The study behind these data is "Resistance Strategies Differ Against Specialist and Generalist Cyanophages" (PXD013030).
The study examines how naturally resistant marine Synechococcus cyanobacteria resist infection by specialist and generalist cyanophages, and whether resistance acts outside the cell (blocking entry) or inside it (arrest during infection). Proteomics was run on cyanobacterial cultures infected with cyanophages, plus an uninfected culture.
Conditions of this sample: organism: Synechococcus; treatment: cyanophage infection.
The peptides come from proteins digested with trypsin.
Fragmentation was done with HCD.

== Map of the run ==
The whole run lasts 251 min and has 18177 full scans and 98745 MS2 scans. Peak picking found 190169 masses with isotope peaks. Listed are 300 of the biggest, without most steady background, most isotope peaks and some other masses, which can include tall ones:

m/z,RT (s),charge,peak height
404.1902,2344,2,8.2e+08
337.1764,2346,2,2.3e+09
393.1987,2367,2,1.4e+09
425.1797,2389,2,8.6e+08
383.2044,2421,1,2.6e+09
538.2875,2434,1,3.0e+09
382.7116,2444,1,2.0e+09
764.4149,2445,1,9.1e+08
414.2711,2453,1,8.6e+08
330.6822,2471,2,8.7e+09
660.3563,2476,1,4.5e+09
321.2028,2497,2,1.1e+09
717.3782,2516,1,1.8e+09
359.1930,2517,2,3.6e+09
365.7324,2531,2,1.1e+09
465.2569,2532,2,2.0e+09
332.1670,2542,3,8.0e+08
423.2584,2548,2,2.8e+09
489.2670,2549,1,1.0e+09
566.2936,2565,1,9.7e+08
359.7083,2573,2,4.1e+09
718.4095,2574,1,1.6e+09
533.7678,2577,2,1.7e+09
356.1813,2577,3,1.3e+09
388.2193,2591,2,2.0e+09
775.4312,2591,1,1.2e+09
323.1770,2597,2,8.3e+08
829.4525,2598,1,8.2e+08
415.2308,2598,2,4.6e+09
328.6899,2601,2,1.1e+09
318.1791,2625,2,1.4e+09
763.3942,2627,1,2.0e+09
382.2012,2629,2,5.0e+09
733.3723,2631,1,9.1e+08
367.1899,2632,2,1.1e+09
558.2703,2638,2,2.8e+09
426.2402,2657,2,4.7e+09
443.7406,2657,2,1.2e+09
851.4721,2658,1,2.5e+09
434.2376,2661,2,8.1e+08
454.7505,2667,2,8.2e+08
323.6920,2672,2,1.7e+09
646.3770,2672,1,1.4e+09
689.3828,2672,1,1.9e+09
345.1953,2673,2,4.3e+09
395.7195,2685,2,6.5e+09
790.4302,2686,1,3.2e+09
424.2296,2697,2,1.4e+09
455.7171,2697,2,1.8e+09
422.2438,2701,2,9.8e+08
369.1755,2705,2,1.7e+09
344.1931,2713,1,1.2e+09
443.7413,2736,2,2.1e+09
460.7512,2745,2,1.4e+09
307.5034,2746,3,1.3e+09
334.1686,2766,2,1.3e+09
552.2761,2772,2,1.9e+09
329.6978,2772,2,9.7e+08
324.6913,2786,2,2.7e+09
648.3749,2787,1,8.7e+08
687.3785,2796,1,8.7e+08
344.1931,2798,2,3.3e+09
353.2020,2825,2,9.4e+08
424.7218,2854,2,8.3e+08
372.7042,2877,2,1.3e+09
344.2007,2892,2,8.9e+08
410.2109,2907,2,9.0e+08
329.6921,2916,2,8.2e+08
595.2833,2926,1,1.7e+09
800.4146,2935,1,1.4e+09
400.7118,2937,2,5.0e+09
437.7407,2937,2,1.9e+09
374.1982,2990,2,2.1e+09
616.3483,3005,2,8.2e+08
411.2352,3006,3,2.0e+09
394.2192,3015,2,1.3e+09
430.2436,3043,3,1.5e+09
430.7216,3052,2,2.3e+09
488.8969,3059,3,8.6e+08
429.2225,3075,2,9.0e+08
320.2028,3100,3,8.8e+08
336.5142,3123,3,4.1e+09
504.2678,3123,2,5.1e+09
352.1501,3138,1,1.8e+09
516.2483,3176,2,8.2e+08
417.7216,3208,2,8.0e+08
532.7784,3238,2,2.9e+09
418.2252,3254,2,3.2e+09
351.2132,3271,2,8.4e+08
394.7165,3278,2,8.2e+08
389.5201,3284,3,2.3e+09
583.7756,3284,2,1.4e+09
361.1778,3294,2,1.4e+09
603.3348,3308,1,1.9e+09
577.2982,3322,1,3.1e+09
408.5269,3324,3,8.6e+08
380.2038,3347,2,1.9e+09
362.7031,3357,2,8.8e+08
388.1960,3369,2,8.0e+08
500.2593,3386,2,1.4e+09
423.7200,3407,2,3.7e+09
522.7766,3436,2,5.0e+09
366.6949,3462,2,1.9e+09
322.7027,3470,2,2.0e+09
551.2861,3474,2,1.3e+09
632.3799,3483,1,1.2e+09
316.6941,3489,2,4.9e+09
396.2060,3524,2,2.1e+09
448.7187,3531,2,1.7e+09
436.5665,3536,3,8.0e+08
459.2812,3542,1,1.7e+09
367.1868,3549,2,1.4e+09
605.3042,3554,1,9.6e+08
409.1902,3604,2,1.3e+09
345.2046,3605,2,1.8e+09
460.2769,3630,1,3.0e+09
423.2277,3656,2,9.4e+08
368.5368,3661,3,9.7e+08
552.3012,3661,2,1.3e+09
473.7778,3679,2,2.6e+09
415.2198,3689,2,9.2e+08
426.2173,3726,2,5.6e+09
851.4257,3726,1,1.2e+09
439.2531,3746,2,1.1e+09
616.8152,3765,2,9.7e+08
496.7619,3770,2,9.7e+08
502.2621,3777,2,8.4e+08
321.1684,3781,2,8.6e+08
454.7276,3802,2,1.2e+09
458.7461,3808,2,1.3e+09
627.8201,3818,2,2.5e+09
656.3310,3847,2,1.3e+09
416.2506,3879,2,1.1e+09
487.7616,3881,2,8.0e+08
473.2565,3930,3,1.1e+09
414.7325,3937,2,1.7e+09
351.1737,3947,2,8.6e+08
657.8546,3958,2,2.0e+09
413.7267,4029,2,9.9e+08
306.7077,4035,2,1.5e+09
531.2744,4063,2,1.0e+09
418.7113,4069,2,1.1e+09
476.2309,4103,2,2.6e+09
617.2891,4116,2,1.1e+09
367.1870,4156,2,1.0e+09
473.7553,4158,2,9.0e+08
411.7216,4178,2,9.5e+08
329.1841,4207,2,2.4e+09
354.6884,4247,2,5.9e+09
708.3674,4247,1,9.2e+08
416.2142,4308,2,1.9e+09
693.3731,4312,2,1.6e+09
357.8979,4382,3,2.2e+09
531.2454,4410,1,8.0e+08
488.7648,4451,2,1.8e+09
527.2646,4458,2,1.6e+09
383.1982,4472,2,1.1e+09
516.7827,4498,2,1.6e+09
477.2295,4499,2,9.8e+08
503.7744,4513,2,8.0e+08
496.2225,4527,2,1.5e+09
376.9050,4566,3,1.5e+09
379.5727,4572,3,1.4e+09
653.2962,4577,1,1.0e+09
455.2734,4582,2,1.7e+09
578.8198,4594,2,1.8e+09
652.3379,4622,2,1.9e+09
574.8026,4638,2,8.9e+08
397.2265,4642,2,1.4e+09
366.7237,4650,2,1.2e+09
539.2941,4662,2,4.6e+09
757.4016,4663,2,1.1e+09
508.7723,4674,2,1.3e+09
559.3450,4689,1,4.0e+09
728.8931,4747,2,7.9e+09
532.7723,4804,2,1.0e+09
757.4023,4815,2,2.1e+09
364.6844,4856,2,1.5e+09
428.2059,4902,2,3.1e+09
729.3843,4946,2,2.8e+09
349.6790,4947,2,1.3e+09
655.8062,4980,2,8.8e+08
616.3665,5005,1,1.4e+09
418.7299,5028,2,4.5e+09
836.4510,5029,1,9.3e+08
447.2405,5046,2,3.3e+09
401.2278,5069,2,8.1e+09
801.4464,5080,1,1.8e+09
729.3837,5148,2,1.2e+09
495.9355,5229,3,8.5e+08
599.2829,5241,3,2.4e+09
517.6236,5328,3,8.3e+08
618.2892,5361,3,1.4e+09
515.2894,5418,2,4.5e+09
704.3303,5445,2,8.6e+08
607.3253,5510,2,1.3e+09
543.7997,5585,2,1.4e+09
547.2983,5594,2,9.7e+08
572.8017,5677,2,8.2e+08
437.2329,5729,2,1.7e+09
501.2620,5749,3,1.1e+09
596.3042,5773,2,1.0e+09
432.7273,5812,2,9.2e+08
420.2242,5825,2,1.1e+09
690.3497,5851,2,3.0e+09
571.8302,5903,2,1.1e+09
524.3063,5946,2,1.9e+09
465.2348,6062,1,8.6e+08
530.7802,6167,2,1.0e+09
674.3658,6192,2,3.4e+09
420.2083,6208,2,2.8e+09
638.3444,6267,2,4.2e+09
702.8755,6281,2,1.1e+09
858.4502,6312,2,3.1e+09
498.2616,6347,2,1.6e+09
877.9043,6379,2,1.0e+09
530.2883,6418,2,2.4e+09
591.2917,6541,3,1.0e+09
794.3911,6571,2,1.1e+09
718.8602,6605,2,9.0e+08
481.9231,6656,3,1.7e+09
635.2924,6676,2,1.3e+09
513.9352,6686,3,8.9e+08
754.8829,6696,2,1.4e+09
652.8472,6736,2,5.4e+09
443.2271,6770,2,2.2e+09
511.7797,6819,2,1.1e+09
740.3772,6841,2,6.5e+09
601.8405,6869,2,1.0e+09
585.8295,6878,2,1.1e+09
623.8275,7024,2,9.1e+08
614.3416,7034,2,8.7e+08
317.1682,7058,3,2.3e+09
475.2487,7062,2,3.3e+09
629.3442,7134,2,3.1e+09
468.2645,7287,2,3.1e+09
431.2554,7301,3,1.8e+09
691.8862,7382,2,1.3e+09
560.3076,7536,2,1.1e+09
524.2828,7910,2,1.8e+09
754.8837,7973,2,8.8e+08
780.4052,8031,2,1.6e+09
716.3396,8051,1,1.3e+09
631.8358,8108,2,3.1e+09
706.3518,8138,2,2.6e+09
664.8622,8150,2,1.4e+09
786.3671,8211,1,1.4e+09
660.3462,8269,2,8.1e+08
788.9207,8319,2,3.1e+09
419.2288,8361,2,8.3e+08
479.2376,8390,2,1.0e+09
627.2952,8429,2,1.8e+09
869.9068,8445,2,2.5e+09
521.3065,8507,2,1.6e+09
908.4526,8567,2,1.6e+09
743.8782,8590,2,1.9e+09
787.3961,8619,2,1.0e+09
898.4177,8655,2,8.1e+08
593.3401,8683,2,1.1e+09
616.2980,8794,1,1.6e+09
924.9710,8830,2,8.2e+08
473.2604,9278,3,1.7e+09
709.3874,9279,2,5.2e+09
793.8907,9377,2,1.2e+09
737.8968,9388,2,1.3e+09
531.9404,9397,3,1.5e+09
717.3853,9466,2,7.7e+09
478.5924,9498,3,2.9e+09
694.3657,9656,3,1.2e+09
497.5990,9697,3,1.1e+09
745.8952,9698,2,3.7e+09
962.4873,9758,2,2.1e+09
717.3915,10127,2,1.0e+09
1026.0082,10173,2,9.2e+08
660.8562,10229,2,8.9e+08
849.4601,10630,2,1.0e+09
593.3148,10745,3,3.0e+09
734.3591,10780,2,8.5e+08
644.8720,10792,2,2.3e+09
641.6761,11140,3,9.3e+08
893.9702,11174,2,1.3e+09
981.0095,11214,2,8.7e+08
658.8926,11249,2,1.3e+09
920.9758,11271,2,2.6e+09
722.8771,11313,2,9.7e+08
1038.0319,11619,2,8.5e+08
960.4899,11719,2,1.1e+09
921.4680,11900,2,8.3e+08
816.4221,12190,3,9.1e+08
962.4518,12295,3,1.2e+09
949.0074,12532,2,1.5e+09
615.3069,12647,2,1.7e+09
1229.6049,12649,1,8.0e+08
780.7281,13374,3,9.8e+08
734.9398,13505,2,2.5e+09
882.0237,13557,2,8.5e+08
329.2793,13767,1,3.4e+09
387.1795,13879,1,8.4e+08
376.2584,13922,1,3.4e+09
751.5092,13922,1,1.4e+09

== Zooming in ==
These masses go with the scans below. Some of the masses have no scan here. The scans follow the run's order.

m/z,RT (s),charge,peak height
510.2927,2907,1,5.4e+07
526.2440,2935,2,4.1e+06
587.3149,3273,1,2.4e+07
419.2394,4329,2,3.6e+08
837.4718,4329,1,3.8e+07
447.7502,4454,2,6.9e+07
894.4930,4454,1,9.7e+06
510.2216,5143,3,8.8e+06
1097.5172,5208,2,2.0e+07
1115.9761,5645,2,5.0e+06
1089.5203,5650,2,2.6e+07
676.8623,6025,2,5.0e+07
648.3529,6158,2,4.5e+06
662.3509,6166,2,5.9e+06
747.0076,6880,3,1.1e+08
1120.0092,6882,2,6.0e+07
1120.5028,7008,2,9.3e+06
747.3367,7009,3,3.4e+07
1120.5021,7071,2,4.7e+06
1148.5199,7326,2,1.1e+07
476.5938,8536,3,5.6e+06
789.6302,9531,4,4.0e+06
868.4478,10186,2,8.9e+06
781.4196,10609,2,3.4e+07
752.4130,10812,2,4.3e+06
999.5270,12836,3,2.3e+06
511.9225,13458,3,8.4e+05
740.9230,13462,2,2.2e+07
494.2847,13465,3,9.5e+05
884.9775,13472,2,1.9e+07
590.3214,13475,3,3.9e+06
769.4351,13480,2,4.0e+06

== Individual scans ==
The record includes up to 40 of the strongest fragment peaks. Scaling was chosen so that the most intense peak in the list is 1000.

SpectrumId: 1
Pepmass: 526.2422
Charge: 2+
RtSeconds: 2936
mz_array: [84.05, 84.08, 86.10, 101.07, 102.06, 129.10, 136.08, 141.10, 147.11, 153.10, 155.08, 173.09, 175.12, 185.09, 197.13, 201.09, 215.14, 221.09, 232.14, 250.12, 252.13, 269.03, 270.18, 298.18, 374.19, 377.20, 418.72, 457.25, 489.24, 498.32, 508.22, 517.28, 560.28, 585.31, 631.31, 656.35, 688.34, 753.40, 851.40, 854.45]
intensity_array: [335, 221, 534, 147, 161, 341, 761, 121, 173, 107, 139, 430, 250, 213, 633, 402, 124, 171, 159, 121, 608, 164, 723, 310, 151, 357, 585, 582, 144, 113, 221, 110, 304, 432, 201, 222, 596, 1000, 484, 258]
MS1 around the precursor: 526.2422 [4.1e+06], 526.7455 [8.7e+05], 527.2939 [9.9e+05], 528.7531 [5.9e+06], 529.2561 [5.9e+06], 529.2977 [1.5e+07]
Peptide call: AEYGAAQEGR, 99%
Fragment matches:
mz,ion
84.05,imm(E-H2O)
101.07,imm(Q)
102.06,imm(E)
136.08,imm(Y)
173.09,a2
175.12,y1
201.09,b2
232.14,y2
489.24,y4
560.28,y5
631.31,y6
688.34,y7
851.40,y8

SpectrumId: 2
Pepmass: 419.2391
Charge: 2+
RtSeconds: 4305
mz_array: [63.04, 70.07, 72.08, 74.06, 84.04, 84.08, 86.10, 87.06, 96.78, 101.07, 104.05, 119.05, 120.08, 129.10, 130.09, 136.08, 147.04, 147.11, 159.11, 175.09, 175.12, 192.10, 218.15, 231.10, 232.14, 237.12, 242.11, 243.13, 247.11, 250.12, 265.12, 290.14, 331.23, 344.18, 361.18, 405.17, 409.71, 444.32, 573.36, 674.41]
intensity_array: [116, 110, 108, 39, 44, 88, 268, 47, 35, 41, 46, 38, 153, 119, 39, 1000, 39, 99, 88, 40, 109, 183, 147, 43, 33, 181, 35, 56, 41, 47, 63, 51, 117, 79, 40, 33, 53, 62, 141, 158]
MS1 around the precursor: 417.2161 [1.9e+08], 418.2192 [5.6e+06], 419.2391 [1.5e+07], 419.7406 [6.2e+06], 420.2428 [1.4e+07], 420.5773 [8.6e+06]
Peptide call: YTEIIAK, 99%
Fragment matches:
mz,ion
74.06,imm(T)
84.04,imm(E-H2O)
84.08,imm(K-NH3)
86.10,imm(L/I)
129.10,y1-H2O
130.09,y1-NH3
136.08,imm(Y)
147.11,y1
218.15,y2
231.10,internal-TE
237.12,a2
243.13,internal-EI
247.11,b2-H2O
265.12,b2
331.23,y3
344.18,internal-TEI
444.32,y4
573.36,y5
674.41,y6

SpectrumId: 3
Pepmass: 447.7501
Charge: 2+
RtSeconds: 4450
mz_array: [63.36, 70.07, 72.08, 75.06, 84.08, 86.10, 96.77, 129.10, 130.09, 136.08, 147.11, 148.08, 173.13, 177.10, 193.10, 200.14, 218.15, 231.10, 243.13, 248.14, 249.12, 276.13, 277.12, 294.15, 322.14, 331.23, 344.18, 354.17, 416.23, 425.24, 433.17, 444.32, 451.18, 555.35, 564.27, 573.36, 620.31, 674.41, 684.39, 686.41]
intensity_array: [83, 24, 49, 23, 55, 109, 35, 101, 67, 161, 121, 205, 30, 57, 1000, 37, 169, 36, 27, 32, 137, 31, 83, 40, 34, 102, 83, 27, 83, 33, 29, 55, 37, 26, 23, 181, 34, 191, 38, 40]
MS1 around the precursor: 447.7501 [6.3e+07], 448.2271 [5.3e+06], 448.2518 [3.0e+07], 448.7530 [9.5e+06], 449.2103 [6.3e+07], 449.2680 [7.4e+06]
Against scan 2, the neutral mass is about 57.02 Da heavier. The peaks in common include that scan's y1, y2, y3, y4, y5 and y6. Shifted by that mass: scan 2's b2 to 322.14.
Peptide call: (+57.02)-YTEIIAK, 85% / another sequence or form, 15%
Fragment matches:
mz,ion
84.08,imm(K-NH3)
86.10,imm(L/I)
129.10,y1-H2O
130.09,y1-NH3
136.08,imm(Y)
147.11,y1
193.10,a1
200.14,y2-H2O
218.15,y2
231.10,internal-TE
243.13,internal-EI
294.15,a2
322.14,b2
331.23,y3
344.18,internal-TEI
433.17,b3-H2O
444.32,y4
451.18,b3
555.35,y5-H2O
564.27,b4
573.36,y5
674.41,y6

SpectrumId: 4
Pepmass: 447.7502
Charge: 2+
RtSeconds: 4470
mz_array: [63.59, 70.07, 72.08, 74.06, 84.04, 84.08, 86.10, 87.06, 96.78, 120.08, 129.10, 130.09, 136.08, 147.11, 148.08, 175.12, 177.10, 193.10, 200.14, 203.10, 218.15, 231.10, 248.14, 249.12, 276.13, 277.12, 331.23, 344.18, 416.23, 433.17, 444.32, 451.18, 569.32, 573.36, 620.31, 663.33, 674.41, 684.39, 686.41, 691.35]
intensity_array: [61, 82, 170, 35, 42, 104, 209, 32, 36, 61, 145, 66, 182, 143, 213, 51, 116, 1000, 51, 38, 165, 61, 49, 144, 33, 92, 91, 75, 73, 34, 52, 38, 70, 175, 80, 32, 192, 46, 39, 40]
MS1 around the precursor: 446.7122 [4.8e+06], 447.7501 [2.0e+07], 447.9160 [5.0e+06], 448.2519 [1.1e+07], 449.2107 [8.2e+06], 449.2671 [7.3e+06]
The same precursor as scan 3 and at about the same time. Shared peaks include that scan's b3, y1, y2, y3, y4, y5 and y6.
Peptide call: (+57.02)-YTEIIAK, 85% / another sequence or form, 15%
Fragment matches:
mz,ion
74.06,imm(T)
84.04,imm(E-H2O)
84.08,imm(K-NH3)
86.10,imm(L/I)
129.10,y1-H2O
130.09,y1-NH3
136.08,imm(Y)
147.11,y1
193.10,a1
200.14,y2-H2O
203.10,internal-TE-CO
218.15,y2
231.10,internal-TE
331.23,y3
344.18,internal-TEI
433.17,b3-H2O
444.32,y4
451.18,b3
573.36,y5
674.41,y6

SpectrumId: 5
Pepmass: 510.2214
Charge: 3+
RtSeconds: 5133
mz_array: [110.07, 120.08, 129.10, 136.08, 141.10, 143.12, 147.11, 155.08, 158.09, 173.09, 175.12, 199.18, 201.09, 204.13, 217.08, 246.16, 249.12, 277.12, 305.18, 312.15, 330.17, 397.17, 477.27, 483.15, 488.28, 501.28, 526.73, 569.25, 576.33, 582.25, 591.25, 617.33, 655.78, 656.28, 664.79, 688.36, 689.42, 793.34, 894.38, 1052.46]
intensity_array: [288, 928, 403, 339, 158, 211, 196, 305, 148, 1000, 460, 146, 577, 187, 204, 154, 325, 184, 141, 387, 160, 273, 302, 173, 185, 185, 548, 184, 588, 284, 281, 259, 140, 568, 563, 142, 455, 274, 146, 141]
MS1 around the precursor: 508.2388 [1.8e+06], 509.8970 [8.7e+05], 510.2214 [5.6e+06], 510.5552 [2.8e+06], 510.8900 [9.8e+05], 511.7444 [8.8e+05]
Peptide call: AEFEGTTHSFSC(+57.02)R, 99%
Fragment matches:
mz,ion
110.07,imm(H)
120.08,imm(F)
158.09,y1-NH3
173.09,a2
175.12,y1
201.09,b2
249.12,internal-EF-CO
277.12,internal-EF
397.17,y6++
526.73,y9++
569.25,y4
582.25,y10-H2O++
591.25,y10++
655.78,y11-H2O++
656.28,y5
664.79,y11++
793.34,y6
894.38,y7
1052.46,y9

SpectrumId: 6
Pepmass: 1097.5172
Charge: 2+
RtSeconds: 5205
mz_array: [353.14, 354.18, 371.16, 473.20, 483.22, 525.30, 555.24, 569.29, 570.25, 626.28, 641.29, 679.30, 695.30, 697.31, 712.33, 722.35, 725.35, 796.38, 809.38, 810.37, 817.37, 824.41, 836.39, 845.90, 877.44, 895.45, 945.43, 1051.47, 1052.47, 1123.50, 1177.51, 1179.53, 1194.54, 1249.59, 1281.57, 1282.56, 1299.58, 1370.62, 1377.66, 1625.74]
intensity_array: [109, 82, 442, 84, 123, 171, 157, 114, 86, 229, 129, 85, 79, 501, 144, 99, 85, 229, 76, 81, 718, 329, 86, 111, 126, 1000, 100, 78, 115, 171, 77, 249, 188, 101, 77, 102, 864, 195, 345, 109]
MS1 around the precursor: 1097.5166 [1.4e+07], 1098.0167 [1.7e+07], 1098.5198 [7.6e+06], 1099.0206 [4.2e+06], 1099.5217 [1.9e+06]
Peptide call: VVPGSEP(+15.99)AAAPQEQPAANSEAAS, 30% / VVP(+15.99)GSEPAAAPQEQPAANSEAAS, 5% / another sequence or form, 65%
The peaks do not settle the modification site.
Fragment matches (top candidate):
mz,ion
354.18,internal-PAAN
371.16,internal-PGSE
483.22,internal-PQEQ
555.24,internal-PGSEP(+15.99)A
569.29,b6
817.37,y9
824.41,b9
877.44,b10-H2O
895.45,b10
945.43,y10
1249.59,b13
1281.57,y13-H2O
1282.56,y13-NH3
1299.58,y13
1370.62,y14
1377.66,b14
1625.74,y17

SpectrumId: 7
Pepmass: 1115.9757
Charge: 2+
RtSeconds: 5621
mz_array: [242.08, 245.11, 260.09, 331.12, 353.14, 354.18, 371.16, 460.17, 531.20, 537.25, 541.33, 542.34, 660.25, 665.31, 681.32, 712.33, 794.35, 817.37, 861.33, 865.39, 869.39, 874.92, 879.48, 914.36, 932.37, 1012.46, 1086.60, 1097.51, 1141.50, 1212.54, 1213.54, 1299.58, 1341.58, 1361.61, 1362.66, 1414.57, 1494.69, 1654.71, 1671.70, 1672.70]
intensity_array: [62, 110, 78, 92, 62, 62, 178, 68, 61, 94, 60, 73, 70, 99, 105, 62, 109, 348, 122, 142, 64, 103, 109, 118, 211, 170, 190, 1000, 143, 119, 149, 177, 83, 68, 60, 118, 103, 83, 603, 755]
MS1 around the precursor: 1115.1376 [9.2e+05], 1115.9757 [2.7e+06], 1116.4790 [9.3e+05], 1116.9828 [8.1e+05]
Peptide call: VVPGSEPAAAPQEQPAANSEAAS plus an iron(III) ion in place of three protons (+52.911 Da), site not determined, 40% / another sequence or form, 60%
Fragment matches:
mz,ion
817.37,y9
861.33,b9
914.36,b10-H2O
932.37,b10
1299.58,y13
1414.57,b14
1494.69,y16-H2O

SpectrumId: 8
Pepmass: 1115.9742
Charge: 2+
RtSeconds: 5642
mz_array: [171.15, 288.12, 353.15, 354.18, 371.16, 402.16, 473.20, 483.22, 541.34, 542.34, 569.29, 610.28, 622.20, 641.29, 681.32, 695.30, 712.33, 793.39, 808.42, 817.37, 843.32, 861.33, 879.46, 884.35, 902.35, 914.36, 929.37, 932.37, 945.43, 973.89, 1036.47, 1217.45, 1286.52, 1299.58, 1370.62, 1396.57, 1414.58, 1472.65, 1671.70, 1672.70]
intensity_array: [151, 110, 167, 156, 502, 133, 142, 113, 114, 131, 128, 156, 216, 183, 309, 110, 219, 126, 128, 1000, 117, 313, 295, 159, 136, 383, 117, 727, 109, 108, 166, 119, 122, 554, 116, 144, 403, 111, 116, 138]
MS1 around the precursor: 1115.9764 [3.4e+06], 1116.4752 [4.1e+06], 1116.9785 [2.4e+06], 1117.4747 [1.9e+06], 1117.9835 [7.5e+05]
Peptide call: VVPGSEPAAAPQEQPAANSEAAS with an iron(III) ion in place of three protons (+52.911 Da); the site is not settled, 40% / another sequence or form, 60%
Fragment matches:
mz,ion
171.15,a2
288.12,internal-SEA
354.18,internal-PAAN
402.16,internal-ANSE
483.22,internal-PQEQ
622.20,b6
817.37,y9
843.32,b9-H2O
861.33,b9
914.36,b10-H2O
932.37,b10
945.43,y10
1286.52,b13
1299.58,y13
1370.62,y14
1396.57,b14-H2O
1414.58,b14

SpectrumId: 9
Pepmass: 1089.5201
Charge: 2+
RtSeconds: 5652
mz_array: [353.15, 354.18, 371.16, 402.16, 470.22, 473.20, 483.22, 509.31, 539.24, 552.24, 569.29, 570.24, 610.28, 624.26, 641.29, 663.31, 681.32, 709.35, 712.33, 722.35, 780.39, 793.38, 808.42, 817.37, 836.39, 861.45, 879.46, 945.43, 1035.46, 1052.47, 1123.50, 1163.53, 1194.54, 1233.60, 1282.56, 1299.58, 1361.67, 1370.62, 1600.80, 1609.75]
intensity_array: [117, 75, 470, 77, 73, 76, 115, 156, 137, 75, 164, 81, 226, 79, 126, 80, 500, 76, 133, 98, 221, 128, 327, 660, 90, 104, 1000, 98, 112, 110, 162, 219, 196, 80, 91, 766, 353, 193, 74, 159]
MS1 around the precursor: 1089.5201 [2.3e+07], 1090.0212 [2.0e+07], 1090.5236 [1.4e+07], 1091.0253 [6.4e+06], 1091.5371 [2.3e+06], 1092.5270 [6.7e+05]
Peptide call: VVPGSEPAAAPQEQPAANSEAAS, 90%
Fragment matches:
mz,ion
354.18,internal-PAAN
371.16,internal-PGSE
402.16,internal-ANSE
483.22,internal-PQEQ
539.24,internal-PGSEPA
569.29,b6
808.42,b9
817.37,y9
861.45,b10-H2O
879.46,b10
945.43,y10
1233.60,b13
1282.56,y13-NH3
1299.58,y13
1361.67,b14
1370.62,y14
1600.80,b17
1609.75,y17

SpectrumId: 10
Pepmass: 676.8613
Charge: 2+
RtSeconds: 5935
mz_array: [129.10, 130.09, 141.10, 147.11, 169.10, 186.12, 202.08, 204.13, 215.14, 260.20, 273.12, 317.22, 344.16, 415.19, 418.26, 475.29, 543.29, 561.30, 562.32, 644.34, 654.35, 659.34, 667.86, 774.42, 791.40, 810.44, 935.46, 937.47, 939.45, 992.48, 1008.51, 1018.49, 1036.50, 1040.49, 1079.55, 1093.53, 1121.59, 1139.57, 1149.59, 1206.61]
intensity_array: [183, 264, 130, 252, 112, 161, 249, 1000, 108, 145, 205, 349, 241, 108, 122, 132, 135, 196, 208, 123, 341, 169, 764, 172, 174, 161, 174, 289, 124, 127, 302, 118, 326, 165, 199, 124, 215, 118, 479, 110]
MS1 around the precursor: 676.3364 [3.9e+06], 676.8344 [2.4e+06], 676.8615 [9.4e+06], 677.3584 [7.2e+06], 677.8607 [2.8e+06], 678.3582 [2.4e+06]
Peptide call: unassigned

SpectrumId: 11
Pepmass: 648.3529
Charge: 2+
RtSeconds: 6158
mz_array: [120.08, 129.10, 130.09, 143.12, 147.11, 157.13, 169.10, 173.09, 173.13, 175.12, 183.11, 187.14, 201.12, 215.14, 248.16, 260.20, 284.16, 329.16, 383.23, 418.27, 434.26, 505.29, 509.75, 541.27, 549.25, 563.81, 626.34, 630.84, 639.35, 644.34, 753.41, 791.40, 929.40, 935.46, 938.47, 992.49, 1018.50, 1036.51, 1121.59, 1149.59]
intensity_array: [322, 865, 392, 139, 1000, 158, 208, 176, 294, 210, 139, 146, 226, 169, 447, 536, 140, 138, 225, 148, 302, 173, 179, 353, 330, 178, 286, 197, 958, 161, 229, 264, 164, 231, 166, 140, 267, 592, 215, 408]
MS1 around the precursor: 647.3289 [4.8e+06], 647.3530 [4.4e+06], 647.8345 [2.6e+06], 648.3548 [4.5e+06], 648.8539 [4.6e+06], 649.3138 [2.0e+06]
Peptide call: GRDTITFSGTLK, 99%
Fragment matches:
mz,ion
120.08,imm(F)
129.10,y1-H2O
130.09,y1-NH3
147.11,y1
187.14,internal-TI-CO
215.14,internal-TI
260.20,y2
329.16,b3
418.27,y4
509.75,b10-H2O++
639.35,precursor-H2O++
644.34,b6
753.41,y7
791.40,b7
935.46,b9
1018.50,b10-H2O
1036.51,b10
1121.59,a11
1149.59,b11

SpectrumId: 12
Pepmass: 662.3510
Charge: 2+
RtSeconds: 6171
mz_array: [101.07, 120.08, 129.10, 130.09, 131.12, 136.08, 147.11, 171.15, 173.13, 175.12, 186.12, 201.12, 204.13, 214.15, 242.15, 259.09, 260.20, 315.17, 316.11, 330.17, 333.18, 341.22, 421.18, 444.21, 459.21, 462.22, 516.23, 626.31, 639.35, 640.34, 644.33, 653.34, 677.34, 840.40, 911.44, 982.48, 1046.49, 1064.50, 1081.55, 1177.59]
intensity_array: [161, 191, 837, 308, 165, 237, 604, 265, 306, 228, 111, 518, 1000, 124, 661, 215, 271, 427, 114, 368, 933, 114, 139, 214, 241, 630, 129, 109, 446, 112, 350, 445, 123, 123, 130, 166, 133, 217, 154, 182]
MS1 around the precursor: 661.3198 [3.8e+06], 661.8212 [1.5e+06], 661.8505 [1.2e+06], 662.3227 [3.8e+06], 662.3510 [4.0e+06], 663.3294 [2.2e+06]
Peptide call: LQVAAYGAM(+15.99)QVR as its M+1 isotope, 85% / another sequence or form, 15%
Fragment matches:
mz,ion
101.07,imm(Q)
136.08,imm(Y)
175.12,y1
214.15,a2
242.15,b2
341.22,b3
677.34,y6
840.40,y7
911.44,y8
982.48,y9
1081.55,y10

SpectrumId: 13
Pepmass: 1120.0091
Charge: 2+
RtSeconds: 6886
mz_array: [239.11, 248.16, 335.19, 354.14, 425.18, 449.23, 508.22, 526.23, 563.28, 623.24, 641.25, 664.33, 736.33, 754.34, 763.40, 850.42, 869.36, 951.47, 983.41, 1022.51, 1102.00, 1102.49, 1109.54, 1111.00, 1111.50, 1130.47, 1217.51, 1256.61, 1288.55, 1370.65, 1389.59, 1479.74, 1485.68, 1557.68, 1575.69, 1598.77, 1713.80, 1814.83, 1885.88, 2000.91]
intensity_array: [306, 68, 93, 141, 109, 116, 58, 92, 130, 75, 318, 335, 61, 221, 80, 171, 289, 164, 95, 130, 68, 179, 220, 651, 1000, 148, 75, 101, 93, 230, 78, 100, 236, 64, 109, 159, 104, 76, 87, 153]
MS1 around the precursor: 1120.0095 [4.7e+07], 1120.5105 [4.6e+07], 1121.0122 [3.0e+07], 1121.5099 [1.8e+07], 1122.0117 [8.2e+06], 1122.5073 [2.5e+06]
Peptide call: HTDATDIDNFSATSVTNNSTK, 99%
Fragment matches:
mz,ion
239.11,b2
248.16,y2
335.19,y3
354.14,b3
425.18,b4
449.23,y4
508.22,b5-H2O
526.23,b5
563.28,y5
623.24,b6-H2O
641.25,b6
664.33,y6
736.33,b7-H2O
754.34,b7
763.40,y7
850.42,y8
869.36,b8
951.47,y9
983.41,b9
1022.51,y10
1109.54,y11
1111.00,precursor-H2O++
1111.50,precursor-NH3++
1130.47,b10
1217.51,b11
1256.61,y12
1288.55,b12
1370.65,y13
1389.59,b13
1485.68,y14
1557.68,b15-H2O
1575.69,b15
1598.77,y15
1713.80,y16
1814.83,y17
1885.88,y18
2000.91,y19

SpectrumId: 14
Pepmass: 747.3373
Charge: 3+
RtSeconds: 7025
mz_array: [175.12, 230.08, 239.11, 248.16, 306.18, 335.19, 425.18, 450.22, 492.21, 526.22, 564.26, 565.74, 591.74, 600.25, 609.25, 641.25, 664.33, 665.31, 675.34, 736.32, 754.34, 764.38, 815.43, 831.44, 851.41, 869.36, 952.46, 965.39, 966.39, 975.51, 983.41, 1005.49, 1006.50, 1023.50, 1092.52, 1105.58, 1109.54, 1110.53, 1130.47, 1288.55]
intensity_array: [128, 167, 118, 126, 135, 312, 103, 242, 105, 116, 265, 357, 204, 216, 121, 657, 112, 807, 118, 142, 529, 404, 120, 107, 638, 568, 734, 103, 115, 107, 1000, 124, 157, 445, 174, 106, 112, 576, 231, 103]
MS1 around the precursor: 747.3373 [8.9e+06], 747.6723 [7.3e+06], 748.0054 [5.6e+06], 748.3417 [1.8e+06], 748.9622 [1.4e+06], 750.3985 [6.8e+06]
Against scan 13, the neutral mass is about 0.99 Da heavier. The peaks in common include that scan's b6, b7, b8, b9, b10, b12, y2 and y3. Moved by the same mass: that scan's y4 to 450.22, y5 to 564.26, y6 to 665.31, y7 to 764.38, y8 to 851.41.
Peptide call: HTDATDIDNFSATSVTNN(+0.98)STK, 95%
Fragment matches:
mz,ion
230.08,internal-DN
239.11,b2
248.16,y2
335.19,y3
425.18,b4
450.22,y4
492.21,b9++
526.22,b5
564.26,y5
565.74,b10++
600.25,b11-H2O++
609.25,b11++
641.25,b6
665.31,y6
736.32,b7-H2O
754.34,b7
764.38,y7
851.41,y8
869.36,b8
952.46,y9
983.41,b9
1005.49,y10-H2O
1006.50,y10-H2O isotope
1023.50,y10
1092.52,y11-H2O
1110.53,y11
1130.47,b10
1288.55,b12

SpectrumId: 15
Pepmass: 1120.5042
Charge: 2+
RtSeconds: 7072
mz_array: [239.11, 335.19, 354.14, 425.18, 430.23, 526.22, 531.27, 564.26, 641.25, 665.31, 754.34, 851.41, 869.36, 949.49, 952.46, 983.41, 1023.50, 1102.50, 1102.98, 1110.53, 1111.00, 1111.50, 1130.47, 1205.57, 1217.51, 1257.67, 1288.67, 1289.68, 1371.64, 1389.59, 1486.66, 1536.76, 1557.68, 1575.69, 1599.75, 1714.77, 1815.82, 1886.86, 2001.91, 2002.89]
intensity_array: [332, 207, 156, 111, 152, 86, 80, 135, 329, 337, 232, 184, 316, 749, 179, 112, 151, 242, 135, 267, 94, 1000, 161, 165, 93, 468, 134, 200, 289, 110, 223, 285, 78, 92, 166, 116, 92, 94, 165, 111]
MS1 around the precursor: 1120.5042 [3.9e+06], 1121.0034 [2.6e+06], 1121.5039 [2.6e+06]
The same neutral mass as scan 14, at another charge. The peaks in common include that scan's b10, y3, y5, y6, y8, y9, y10 and y11.
Peptide call: HTDATDIDNFSATSVTNN(+0.98)STK, 85% / HTDATDIDNFSATSVTN(+0.98)NSTK, 10%
The peaks do not settle the modification site.
Fragment matches (top candidate):
mz,ion
239.11,b2
335.19,y3
354.14,b3
425.18,b4
526.22,b5
564.26,y5
641.25,b6
665.31,y6
754.34,b7
851.41,y8
869.36,b8
952.46,y9
983.41,b9
1023.50,y10
1110.53,y11
1111.50,precursor-H2O++
1130.47,b10
1217.51,b11
1371.64,y13
1389.59,b13
1486.66,y14
1557.68,b15-H2O
1575.69,b15
1599.75,y15
1714.77,y16
1815.82,y17
1886.86,y18

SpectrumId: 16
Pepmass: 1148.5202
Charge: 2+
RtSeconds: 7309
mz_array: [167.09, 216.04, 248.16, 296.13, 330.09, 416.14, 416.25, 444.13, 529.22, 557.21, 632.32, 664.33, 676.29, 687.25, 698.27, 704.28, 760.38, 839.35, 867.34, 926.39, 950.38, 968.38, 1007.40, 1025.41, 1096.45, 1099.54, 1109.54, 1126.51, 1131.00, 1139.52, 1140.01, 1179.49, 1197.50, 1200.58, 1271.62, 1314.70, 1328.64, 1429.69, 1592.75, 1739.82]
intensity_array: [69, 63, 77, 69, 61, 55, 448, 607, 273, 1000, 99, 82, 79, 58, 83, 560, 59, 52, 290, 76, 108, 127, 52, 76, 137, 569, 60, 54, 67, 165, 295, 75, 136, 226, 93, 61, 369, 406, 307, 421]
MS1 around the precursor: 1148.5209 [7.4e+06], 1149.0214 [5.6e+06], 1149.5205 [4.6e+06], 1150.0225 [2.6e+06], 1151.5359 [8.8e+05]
Peptide call: H(+57.02)TDATDIDNFSATSVTNNSTK, 25% / (+57.02)-HTDATDIDNFSATSVTNNSTK, 15% / another sequence or form, 60%
The peaks do not settle the modification site.
Fragment matches (top candidate):
mz,ion
167.09,a1
248.16,y2
296.13,b2
664.33,y6
698.27,b6
926.39,b8
1109.54,y11
1139.52,precursor-H2O++
1140.01,precursor-NH3++

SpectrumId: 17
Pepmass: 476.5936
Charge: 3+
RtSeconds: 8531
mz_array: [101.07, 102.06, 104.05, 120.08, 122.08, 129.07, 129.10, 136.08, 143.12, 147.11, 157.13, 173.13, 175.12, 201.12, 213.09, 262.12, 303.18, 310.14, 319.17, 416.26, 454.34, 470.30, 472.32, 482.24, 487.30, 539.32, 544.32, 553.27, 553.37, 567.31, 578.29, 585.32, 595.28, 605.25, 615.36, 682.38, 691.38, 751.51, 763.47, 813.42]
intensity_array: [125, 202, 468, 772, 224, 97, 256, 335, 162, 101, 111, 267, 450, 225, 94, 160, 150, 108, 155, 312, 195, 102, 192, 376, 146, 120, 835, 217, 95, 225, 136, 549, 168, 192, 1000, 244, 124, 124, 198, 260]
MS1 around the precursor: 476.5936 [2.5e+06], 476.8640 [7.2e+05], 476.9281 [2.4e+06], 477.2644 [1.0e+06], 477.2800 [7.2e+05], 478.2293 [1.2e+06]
Peptide call: KDLLDPMAGALQR, 99%
Fragment matches:
mz,ion
101.07,imm(Q)
104.05,imm(M)
129.07,internal-AG
175.12,y1
213.09,internal-DP
303.18,y2
416.26,y3
470.30,b4
487.30,y4
544.32,y5
567.31,b5-H2O
585.32,b5
615.36,y6
682.38,b6
813.42,b7

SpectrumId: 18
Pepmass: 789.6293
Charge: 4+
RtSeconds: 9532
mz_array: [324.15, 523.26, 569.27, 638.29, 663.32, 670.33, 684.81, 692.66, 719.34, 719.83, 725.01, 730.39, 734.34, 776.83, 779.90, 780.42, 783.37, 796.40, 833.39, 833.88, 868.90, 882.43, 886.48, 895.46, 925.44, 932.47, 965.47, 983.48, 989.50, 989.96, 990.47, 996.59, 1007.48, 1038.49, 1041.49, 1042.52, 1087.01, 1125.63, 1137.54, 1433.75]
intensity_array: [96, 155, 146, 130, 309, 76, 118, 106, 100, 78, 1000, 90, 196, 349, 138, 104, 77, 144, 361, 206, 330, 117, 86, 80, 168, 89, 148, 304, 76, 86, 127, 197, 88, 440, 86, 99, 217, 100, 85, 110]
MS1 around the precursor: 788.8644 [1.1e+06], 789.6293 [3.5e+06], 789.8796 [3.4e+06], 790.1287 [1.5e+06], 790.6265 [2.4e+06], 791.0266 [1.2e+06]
Peptide call: YKENFTVTPPEIALNEGDDRIN(+0.98)DGQYR, 90%
Fragment matches:
mz,ion
324.15,internal-PPE
523.26,y4
569.27,y9++
638.29,y5
692.66,y18+++
725.01,y19+++
776.83,y13++
783.37,b6
833.39,y14++
868.90,y15++
882.43,b7
925.44,y16++
965.47,b8-H2O
983.48,b8
989.96,y17++
990.47,y17++ isotope
1038.49,y18++
1087.01,y19++
1137.54,y9

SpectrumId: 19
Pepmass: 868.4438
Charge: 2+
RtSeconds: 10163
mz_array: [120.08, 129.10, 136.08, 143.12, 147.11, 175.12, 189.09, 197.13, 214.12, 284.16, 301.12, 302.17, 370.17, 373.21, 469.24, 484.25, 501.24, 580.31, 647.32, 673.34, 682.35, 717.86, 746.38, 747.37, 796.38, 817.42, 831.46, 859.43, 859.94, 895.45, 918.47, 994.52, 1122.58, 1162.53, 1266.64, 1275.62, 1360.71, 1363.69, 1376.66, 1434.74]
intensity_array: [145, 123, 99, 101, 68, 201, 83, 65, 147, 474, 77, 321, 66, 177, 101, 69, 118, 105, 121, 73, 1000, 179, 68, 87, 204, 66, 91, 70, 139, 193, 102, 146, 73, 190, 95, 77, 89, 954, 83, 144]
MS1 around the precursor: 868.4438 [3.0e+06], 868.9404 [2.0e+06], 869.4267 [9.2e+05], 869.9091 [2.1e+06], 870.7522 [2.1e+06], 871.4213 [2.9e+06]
Peptide call: TSLAPGSQVVSD(+57.02)YLNK, 70% / another sequence or form, 30%
Fragment matches:
mz,ion
129.10,y1-H2O
136.08,imm(Y)
147.11,y1
189.09,b2
284.16,b3-H2O
302.17,b3
370.17,internal-PGSQ
373.21,b4
469.24,internal-PGSQV
673.34,y12-H2O++
682.35,y12++
717.86,y13++
796.38,y6
859.43,precursor-H2O++
859.94,precursor-NH3++
895.45,y7
994.52,y8
1122.58,y9
1266.64,y11
1363.69,y12

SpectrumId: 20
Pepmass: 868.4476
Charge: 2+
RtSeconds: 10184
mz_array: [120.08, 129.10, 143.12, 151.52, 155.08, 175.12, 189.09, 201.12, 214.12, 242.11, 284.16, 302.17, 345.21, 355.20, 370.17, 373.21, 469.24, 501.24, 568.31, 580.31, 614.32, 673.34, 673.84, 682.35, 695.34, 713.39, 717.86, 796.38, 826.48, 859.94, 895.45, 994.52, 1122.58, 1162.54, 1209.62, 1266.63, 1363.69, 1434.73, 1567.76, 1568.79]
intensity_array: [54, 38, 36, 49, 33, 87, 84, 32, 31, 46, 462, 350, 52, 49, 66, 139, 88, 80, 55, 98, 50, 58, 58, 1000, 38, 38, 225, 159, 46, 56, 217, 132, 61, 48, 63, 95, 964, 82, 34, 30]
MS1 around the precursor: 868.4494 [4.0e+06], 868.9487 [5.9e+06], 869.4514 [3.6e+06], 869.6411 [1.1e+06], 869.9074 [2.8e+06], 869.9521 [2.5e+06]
Peptide call: TSLAPGSQVVSD(+57.02)YLNK, 70% / another sequence or form, 30%
Fragment matches:
mz,ion
129.10,y1-H2O
155.08,internal-PG
189.09,b2
201.12,internal-SL
242.11,internal-PGS
284.16,b3-H2O
302.17,b3
345.21,a4
355.20,b4-H2O
370.17,internal-PGSQ
373.21,b4
469.24,internal-PGSQV
568.31,internal-PGSQVV
673.34,y12-H2O++
673.84,y12-NH3++
682.35,y12++
717.86,y13++
796.38,y6
859.94,precursor-NH3++
895.45,y7
994.52,y8
1122.58,y9
1209.62,y10
1266.63,y11
1363.69,y12
1434.73,y13

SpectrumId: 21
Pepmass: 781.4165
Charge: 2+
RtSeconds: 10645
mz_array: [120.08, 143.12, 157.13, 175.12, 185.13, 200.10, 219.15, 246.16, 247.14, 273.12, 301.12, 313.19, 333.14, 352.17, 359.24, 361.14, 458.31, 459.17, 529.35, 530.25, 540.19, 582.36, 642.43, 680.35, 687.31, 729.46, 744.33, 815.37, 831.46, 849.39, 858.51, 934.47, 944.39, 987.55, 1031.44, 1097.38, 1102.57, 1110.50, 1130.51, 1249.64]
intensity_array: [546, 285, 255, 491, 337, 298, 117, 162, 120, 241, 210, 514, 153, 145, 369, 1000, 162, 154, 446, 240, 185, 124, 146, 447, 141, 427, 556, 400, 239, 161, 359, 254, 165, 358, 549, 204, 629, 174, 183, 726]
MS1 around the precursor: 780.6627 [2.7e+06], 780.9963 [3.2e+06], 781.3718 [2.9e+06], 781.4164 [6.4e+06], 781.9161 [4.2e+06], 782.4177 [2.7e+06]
Peptide call: LAQFDEESIAVLAR, 99%
Fragment matches:
mz,ion
120.08,imm(F)
157.13,a2
175.12,y1
185.13,b2
200.10,internal-AQ
246.16,y2
313.19,b3
359.24,y3
458.31,y4
529.35,y5
642.43,y6
680.35,y12-H2O++
729.46,y7
858.51,y8
987.55,y9
1102.57,y10
1249.64,y11
Likely interfering peptide: M(+15.99)ETTQGDC(+57.02)SALVSEAGSYFDR [z=3] - y5 687.31, y6 744.33, y7 815.37, y9 1031.44, b10 1097.38, y10 1130.51

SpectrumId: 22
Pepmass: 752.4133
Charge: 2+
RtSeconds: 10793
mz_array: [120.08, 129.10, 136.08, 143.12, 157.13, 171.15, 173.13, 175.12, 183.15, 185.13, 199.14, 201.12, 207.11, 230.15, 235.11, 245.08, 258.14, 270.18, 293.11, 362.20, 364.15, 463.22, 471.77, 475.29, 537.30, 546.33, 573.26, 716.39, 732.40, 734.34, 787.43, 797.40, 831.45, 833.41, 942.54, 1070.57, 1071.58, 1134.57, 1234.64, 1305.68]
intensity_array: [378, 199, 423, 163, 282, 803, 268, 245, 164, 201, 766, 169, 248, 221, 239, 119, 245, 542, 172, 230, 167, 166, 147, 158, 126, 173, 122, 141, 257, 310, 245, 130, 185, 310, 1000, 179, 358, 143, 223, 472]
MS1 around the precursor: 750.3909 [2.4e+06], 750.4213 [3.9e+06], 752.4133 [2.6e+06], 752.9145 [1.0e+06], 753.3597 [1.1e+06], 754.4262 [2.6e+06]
Peptide call: VVAYEPIWAIGTGK, 99%
Fragment matches:
mz,ion
129.10,y1-H2O
136.08,imm(Y)
157.13,internal-AI-CO
171.15,a2
185.13,internal-AI
199.14,b2
207.11,internal-AY-CO
235.11,internal-AY
270.18,b3
293.11,internal-YE
362.20,y4
364.15,internal-AYE
463.22,internal-VAYE
471.77,y9++
475.29,y5
546.33,y6
732.40,y7
942.54,y9
1071.58,y10
1234.64,y11
1305.68,y12

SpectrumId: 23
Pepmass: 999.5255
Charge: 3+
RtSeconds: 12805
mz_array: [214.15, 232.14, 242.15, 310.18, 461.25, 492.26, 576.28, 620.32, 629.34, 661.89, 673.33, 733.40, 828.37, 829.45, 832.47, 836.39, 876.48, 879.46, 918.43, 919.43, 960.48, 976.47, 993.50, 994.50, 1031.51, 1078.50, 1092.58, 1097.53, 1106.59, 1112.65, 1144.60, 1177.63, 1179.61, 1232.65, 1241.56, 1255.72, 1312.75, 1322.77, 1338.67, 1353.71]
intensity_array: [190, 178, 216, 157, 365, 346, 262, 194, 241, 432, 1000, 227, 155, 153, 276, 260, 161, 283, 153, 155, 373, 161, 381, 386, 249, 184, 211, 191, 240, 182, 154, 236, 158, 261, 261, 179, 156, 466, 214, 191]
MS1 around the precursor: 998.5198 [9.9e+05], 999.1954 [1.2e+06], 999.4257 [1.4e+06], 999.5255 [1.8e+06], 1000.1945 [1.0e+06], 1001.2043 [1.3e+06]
Peptide call: ALEGAAQQN(+0.98)GGVLQPFTGPVNLVIQPGYR as its M+1 isotope, 80% / ALEGAAQ(+0.98)QNGGVLQPFTGPVNLVIQPGYR as its M+1 isotope, 5% / another sequence or form, 15%
Fragment matches (top candidate):
mz,ion
492.26,y4
620.32,y5
733.40,y6
829.45,y15++
832.47,y7
1097.53,b12
1255.72,y11
1312.75,y12
1338.67,b14

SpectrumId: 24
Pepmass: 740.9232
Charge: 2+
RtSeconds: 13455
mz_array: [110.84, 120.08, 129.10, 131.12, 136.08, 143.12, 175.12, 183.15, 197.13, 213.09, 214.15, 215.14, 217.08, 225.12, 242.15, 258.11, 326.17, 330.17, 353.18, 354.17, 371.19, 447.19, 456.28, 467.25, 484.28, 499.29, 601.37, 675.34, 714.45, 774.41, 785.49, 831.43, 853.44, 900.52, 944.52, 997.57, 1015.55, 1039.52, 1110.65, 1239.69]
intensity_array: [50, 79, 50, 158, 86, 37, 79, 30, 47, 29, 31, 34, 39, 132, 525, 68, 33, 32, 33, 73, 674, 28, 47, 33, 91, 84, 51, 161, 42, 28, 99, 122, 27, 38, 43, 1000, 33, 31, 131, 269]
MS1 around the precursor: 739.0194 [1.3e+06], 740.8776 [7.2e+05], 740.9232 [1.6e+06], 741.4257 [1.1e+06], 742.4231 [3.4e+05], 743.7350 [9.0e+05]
Peptide call: LQELPDALAELLR, 99%
Fragment matches:
mz,ion
175.12,y1
213.09,internal-PD
214.15,a2
225.12,b2-NH3
242.15,b2
258.11,internal-QE
326.17,internal-LPD
353.18,b3-H2O
354.17,b3-NH3
371.19,b3
456.28,a4
467.25,b4-NH3
484.28,b4
499.29,y9++
601.37,y5
714.45,y6
785.49,y7
900.52,y8
997.57,y9
1110.65,y10
1239.69,y11

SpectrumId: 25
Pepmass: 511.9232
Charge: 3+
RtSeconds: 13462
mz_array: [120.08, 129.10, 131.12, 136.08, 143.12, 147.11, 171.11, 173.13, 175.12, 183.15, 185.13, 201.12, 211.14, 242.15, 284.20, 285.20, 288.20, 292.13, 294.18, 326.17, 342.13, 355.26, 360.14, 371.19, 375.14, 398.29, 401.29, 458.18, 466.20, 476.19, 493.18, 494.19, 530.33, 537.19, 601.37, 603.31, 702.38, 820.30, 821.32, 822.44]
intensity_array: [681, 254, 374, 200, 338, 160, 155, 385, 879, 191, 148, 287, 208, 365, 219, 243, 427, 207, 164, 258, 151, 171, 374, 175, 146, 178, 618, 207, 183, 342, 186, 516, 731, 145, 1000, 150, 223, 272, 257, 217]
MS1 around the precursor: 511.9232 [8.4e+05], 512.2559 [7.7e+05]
Compared with scan 24, the neutral mass is about 52.92 Da heavier. Shared peaks include that scan's b2, y1 and y5. Moved by the same mass: scan 24's b4 to 537.19.
Peptide call: LQELPDALAELLR and an iron(III) ion in place of three protons (+52.911 Da), position not fixed by the fragments, 90%
Fragment matches:
mz,ion
175.12,y1
242.15,b2
288.20,y2
326.17,internal-LPD
371.19,internal-DALA
401.29,y3
530.33,y4
537.19,b4
601.37,y5
820.30,b7

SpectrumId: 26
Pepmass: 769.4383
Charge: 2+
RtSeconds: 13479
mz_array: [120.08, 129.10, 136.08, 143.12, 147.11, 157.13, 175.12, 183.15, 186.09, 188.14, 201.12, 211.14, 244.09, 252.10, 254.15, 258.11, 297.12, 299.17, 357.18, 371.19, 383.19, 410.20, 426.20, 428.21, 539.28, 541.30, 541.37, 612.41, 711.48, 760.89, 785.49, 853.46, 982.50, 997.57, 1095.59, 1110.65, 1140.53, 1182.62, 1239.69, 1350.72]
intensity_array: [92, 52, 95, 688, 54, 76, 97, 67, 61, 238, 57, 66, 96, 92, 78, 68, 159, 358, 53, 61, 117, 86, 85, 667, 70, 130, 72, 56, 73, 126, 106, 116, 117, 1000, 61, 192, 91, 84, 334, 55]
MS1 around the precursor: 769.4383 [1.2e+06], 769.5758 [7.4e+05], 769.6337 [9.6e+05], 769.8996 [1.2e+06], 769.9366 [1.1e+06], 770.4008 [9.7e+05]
Peptide call: (+57.02)-LQELPDALAELLR, 40% / another sequence or form, 60%
Fragment matches:
mz,ion
143.12,a1
175.12,y1
183.15,internal-LP-CO
211.14,internal-LP
258.11,internal-QE
299.17,b2
371.19,internal-QEL
410.20,b3-H2O
428.21,b3
541.30,b4
785.49,y7
997.57,y9
1110.65,y10
1239.69,y11
1350.72,y12-NH3

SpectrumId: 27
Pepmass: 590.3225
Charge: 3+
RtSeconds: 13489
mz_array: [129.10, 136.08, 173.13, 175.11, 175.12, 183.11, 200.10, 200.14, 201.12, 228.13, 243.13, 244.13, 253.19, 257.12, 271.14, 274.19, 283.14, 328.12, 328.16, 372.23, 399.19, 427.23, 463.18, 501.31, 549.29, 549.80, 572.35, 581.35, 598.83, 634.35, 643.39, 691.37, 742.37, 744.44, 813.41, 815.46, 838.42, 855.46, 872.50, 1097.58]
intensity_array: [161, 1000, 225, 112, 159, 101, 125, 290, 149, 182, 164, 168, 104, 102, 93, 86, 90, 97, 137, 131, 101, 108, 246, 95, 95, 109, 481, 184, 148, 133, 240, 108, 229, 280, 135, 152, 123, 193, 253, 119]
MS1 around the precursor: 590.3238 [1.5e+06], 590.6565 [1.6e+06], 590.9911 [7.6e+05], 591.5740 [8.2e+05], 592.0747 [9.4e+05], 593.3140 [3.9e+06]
Peptide call: QAAITQEILEVAGGAAAVG, 90%
Fragment matches:
mz,ion
175.11,y2
200.10,b2
228.13,y3-H2O
271.14,b3
742.37,b7
838.42,b8-NH3
855.46,b8
1097.58,b10

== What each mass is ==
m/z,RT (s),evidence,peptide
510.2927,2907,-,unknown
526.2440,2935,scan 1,AEYGAAQEGR
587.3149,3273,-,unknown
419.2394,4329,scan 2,YTEIIAK
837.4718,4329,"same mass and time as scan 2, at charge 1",YTEIIAK
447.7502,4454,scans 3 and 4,(+57.02)-YTEIIAK
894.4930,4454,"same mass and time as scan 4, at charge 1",(+57.02)-YTEIIAK
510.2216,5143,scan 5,AEFEGTTHSFSC(+57.02)R
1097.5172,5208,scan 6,VVPGSEP(+15.99)AAAPQEQPAANSEAAS (only a guess)
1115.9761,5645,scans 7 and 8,"VVPGSEPAAAPQEQPAANSEAAS, carrying an iron(III) ion in place of three protons (+52.911 Da) at an undetermined site (only a guess)"
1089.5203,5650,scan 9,VVPGSEPAAAPQEQPAANSEAAS
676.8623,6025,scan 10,unknown
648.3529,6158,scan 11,GRDTITFSGTLK
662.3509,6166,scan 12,LQVAAYGAM(+15.99)QVR as its M+1 isotope
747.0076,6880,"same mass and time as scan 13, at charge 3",HTDATDIDNFSATSVTNNSTK
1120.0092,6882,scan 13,HTDATDIDNFSATSVTNNSTK
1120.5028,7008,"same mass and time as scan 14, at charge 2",HTDATDIDNFSATSVTNN(+0.98)STK
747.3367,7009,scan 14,HTDATDIDNFSATSVTNN(+0.98)STK
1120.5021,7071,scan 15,HTDATDIDNFSATSVTNN(+0.98)STK (site uncertain)
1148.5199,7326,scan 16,H(+57.02)TDATDIDNFSATSVTNNSTK (only a guess)
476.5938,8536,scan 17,KDLLDPMAGALQR
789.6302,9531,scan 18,YKENFTVTPPEIALNEGDDRIN(+0.98)DGQYR
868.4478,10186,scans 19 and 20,TSLAPGSQVVSD(+57.02)YLNK (uncertain)
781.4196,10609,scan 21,LAQFDEESIAVLAR
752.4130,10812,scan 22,VVAYEPIWAIGTGK
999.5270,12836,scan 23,ALEGAAQQN(+0.98)GGVLQPFTGPVNLVIQPGYR as its M+1 isotope (uncertain)
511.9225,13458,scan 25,LQELPDALAELLR with an iron(III) ion in place of three protons (+52.911 Da) (unlocalised)
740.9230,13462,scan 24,LQELPDALAELLR
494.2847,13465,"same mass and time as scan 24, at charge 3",LQELPDALAELLR
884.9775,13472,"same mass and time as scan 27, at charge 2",QAAITQEILEVAGGAAAVG
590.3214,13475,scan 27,QAAITQEILEVAGGAAAVG
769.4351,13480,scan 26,(+57.02)-LQELPDALAELLR (only a guess)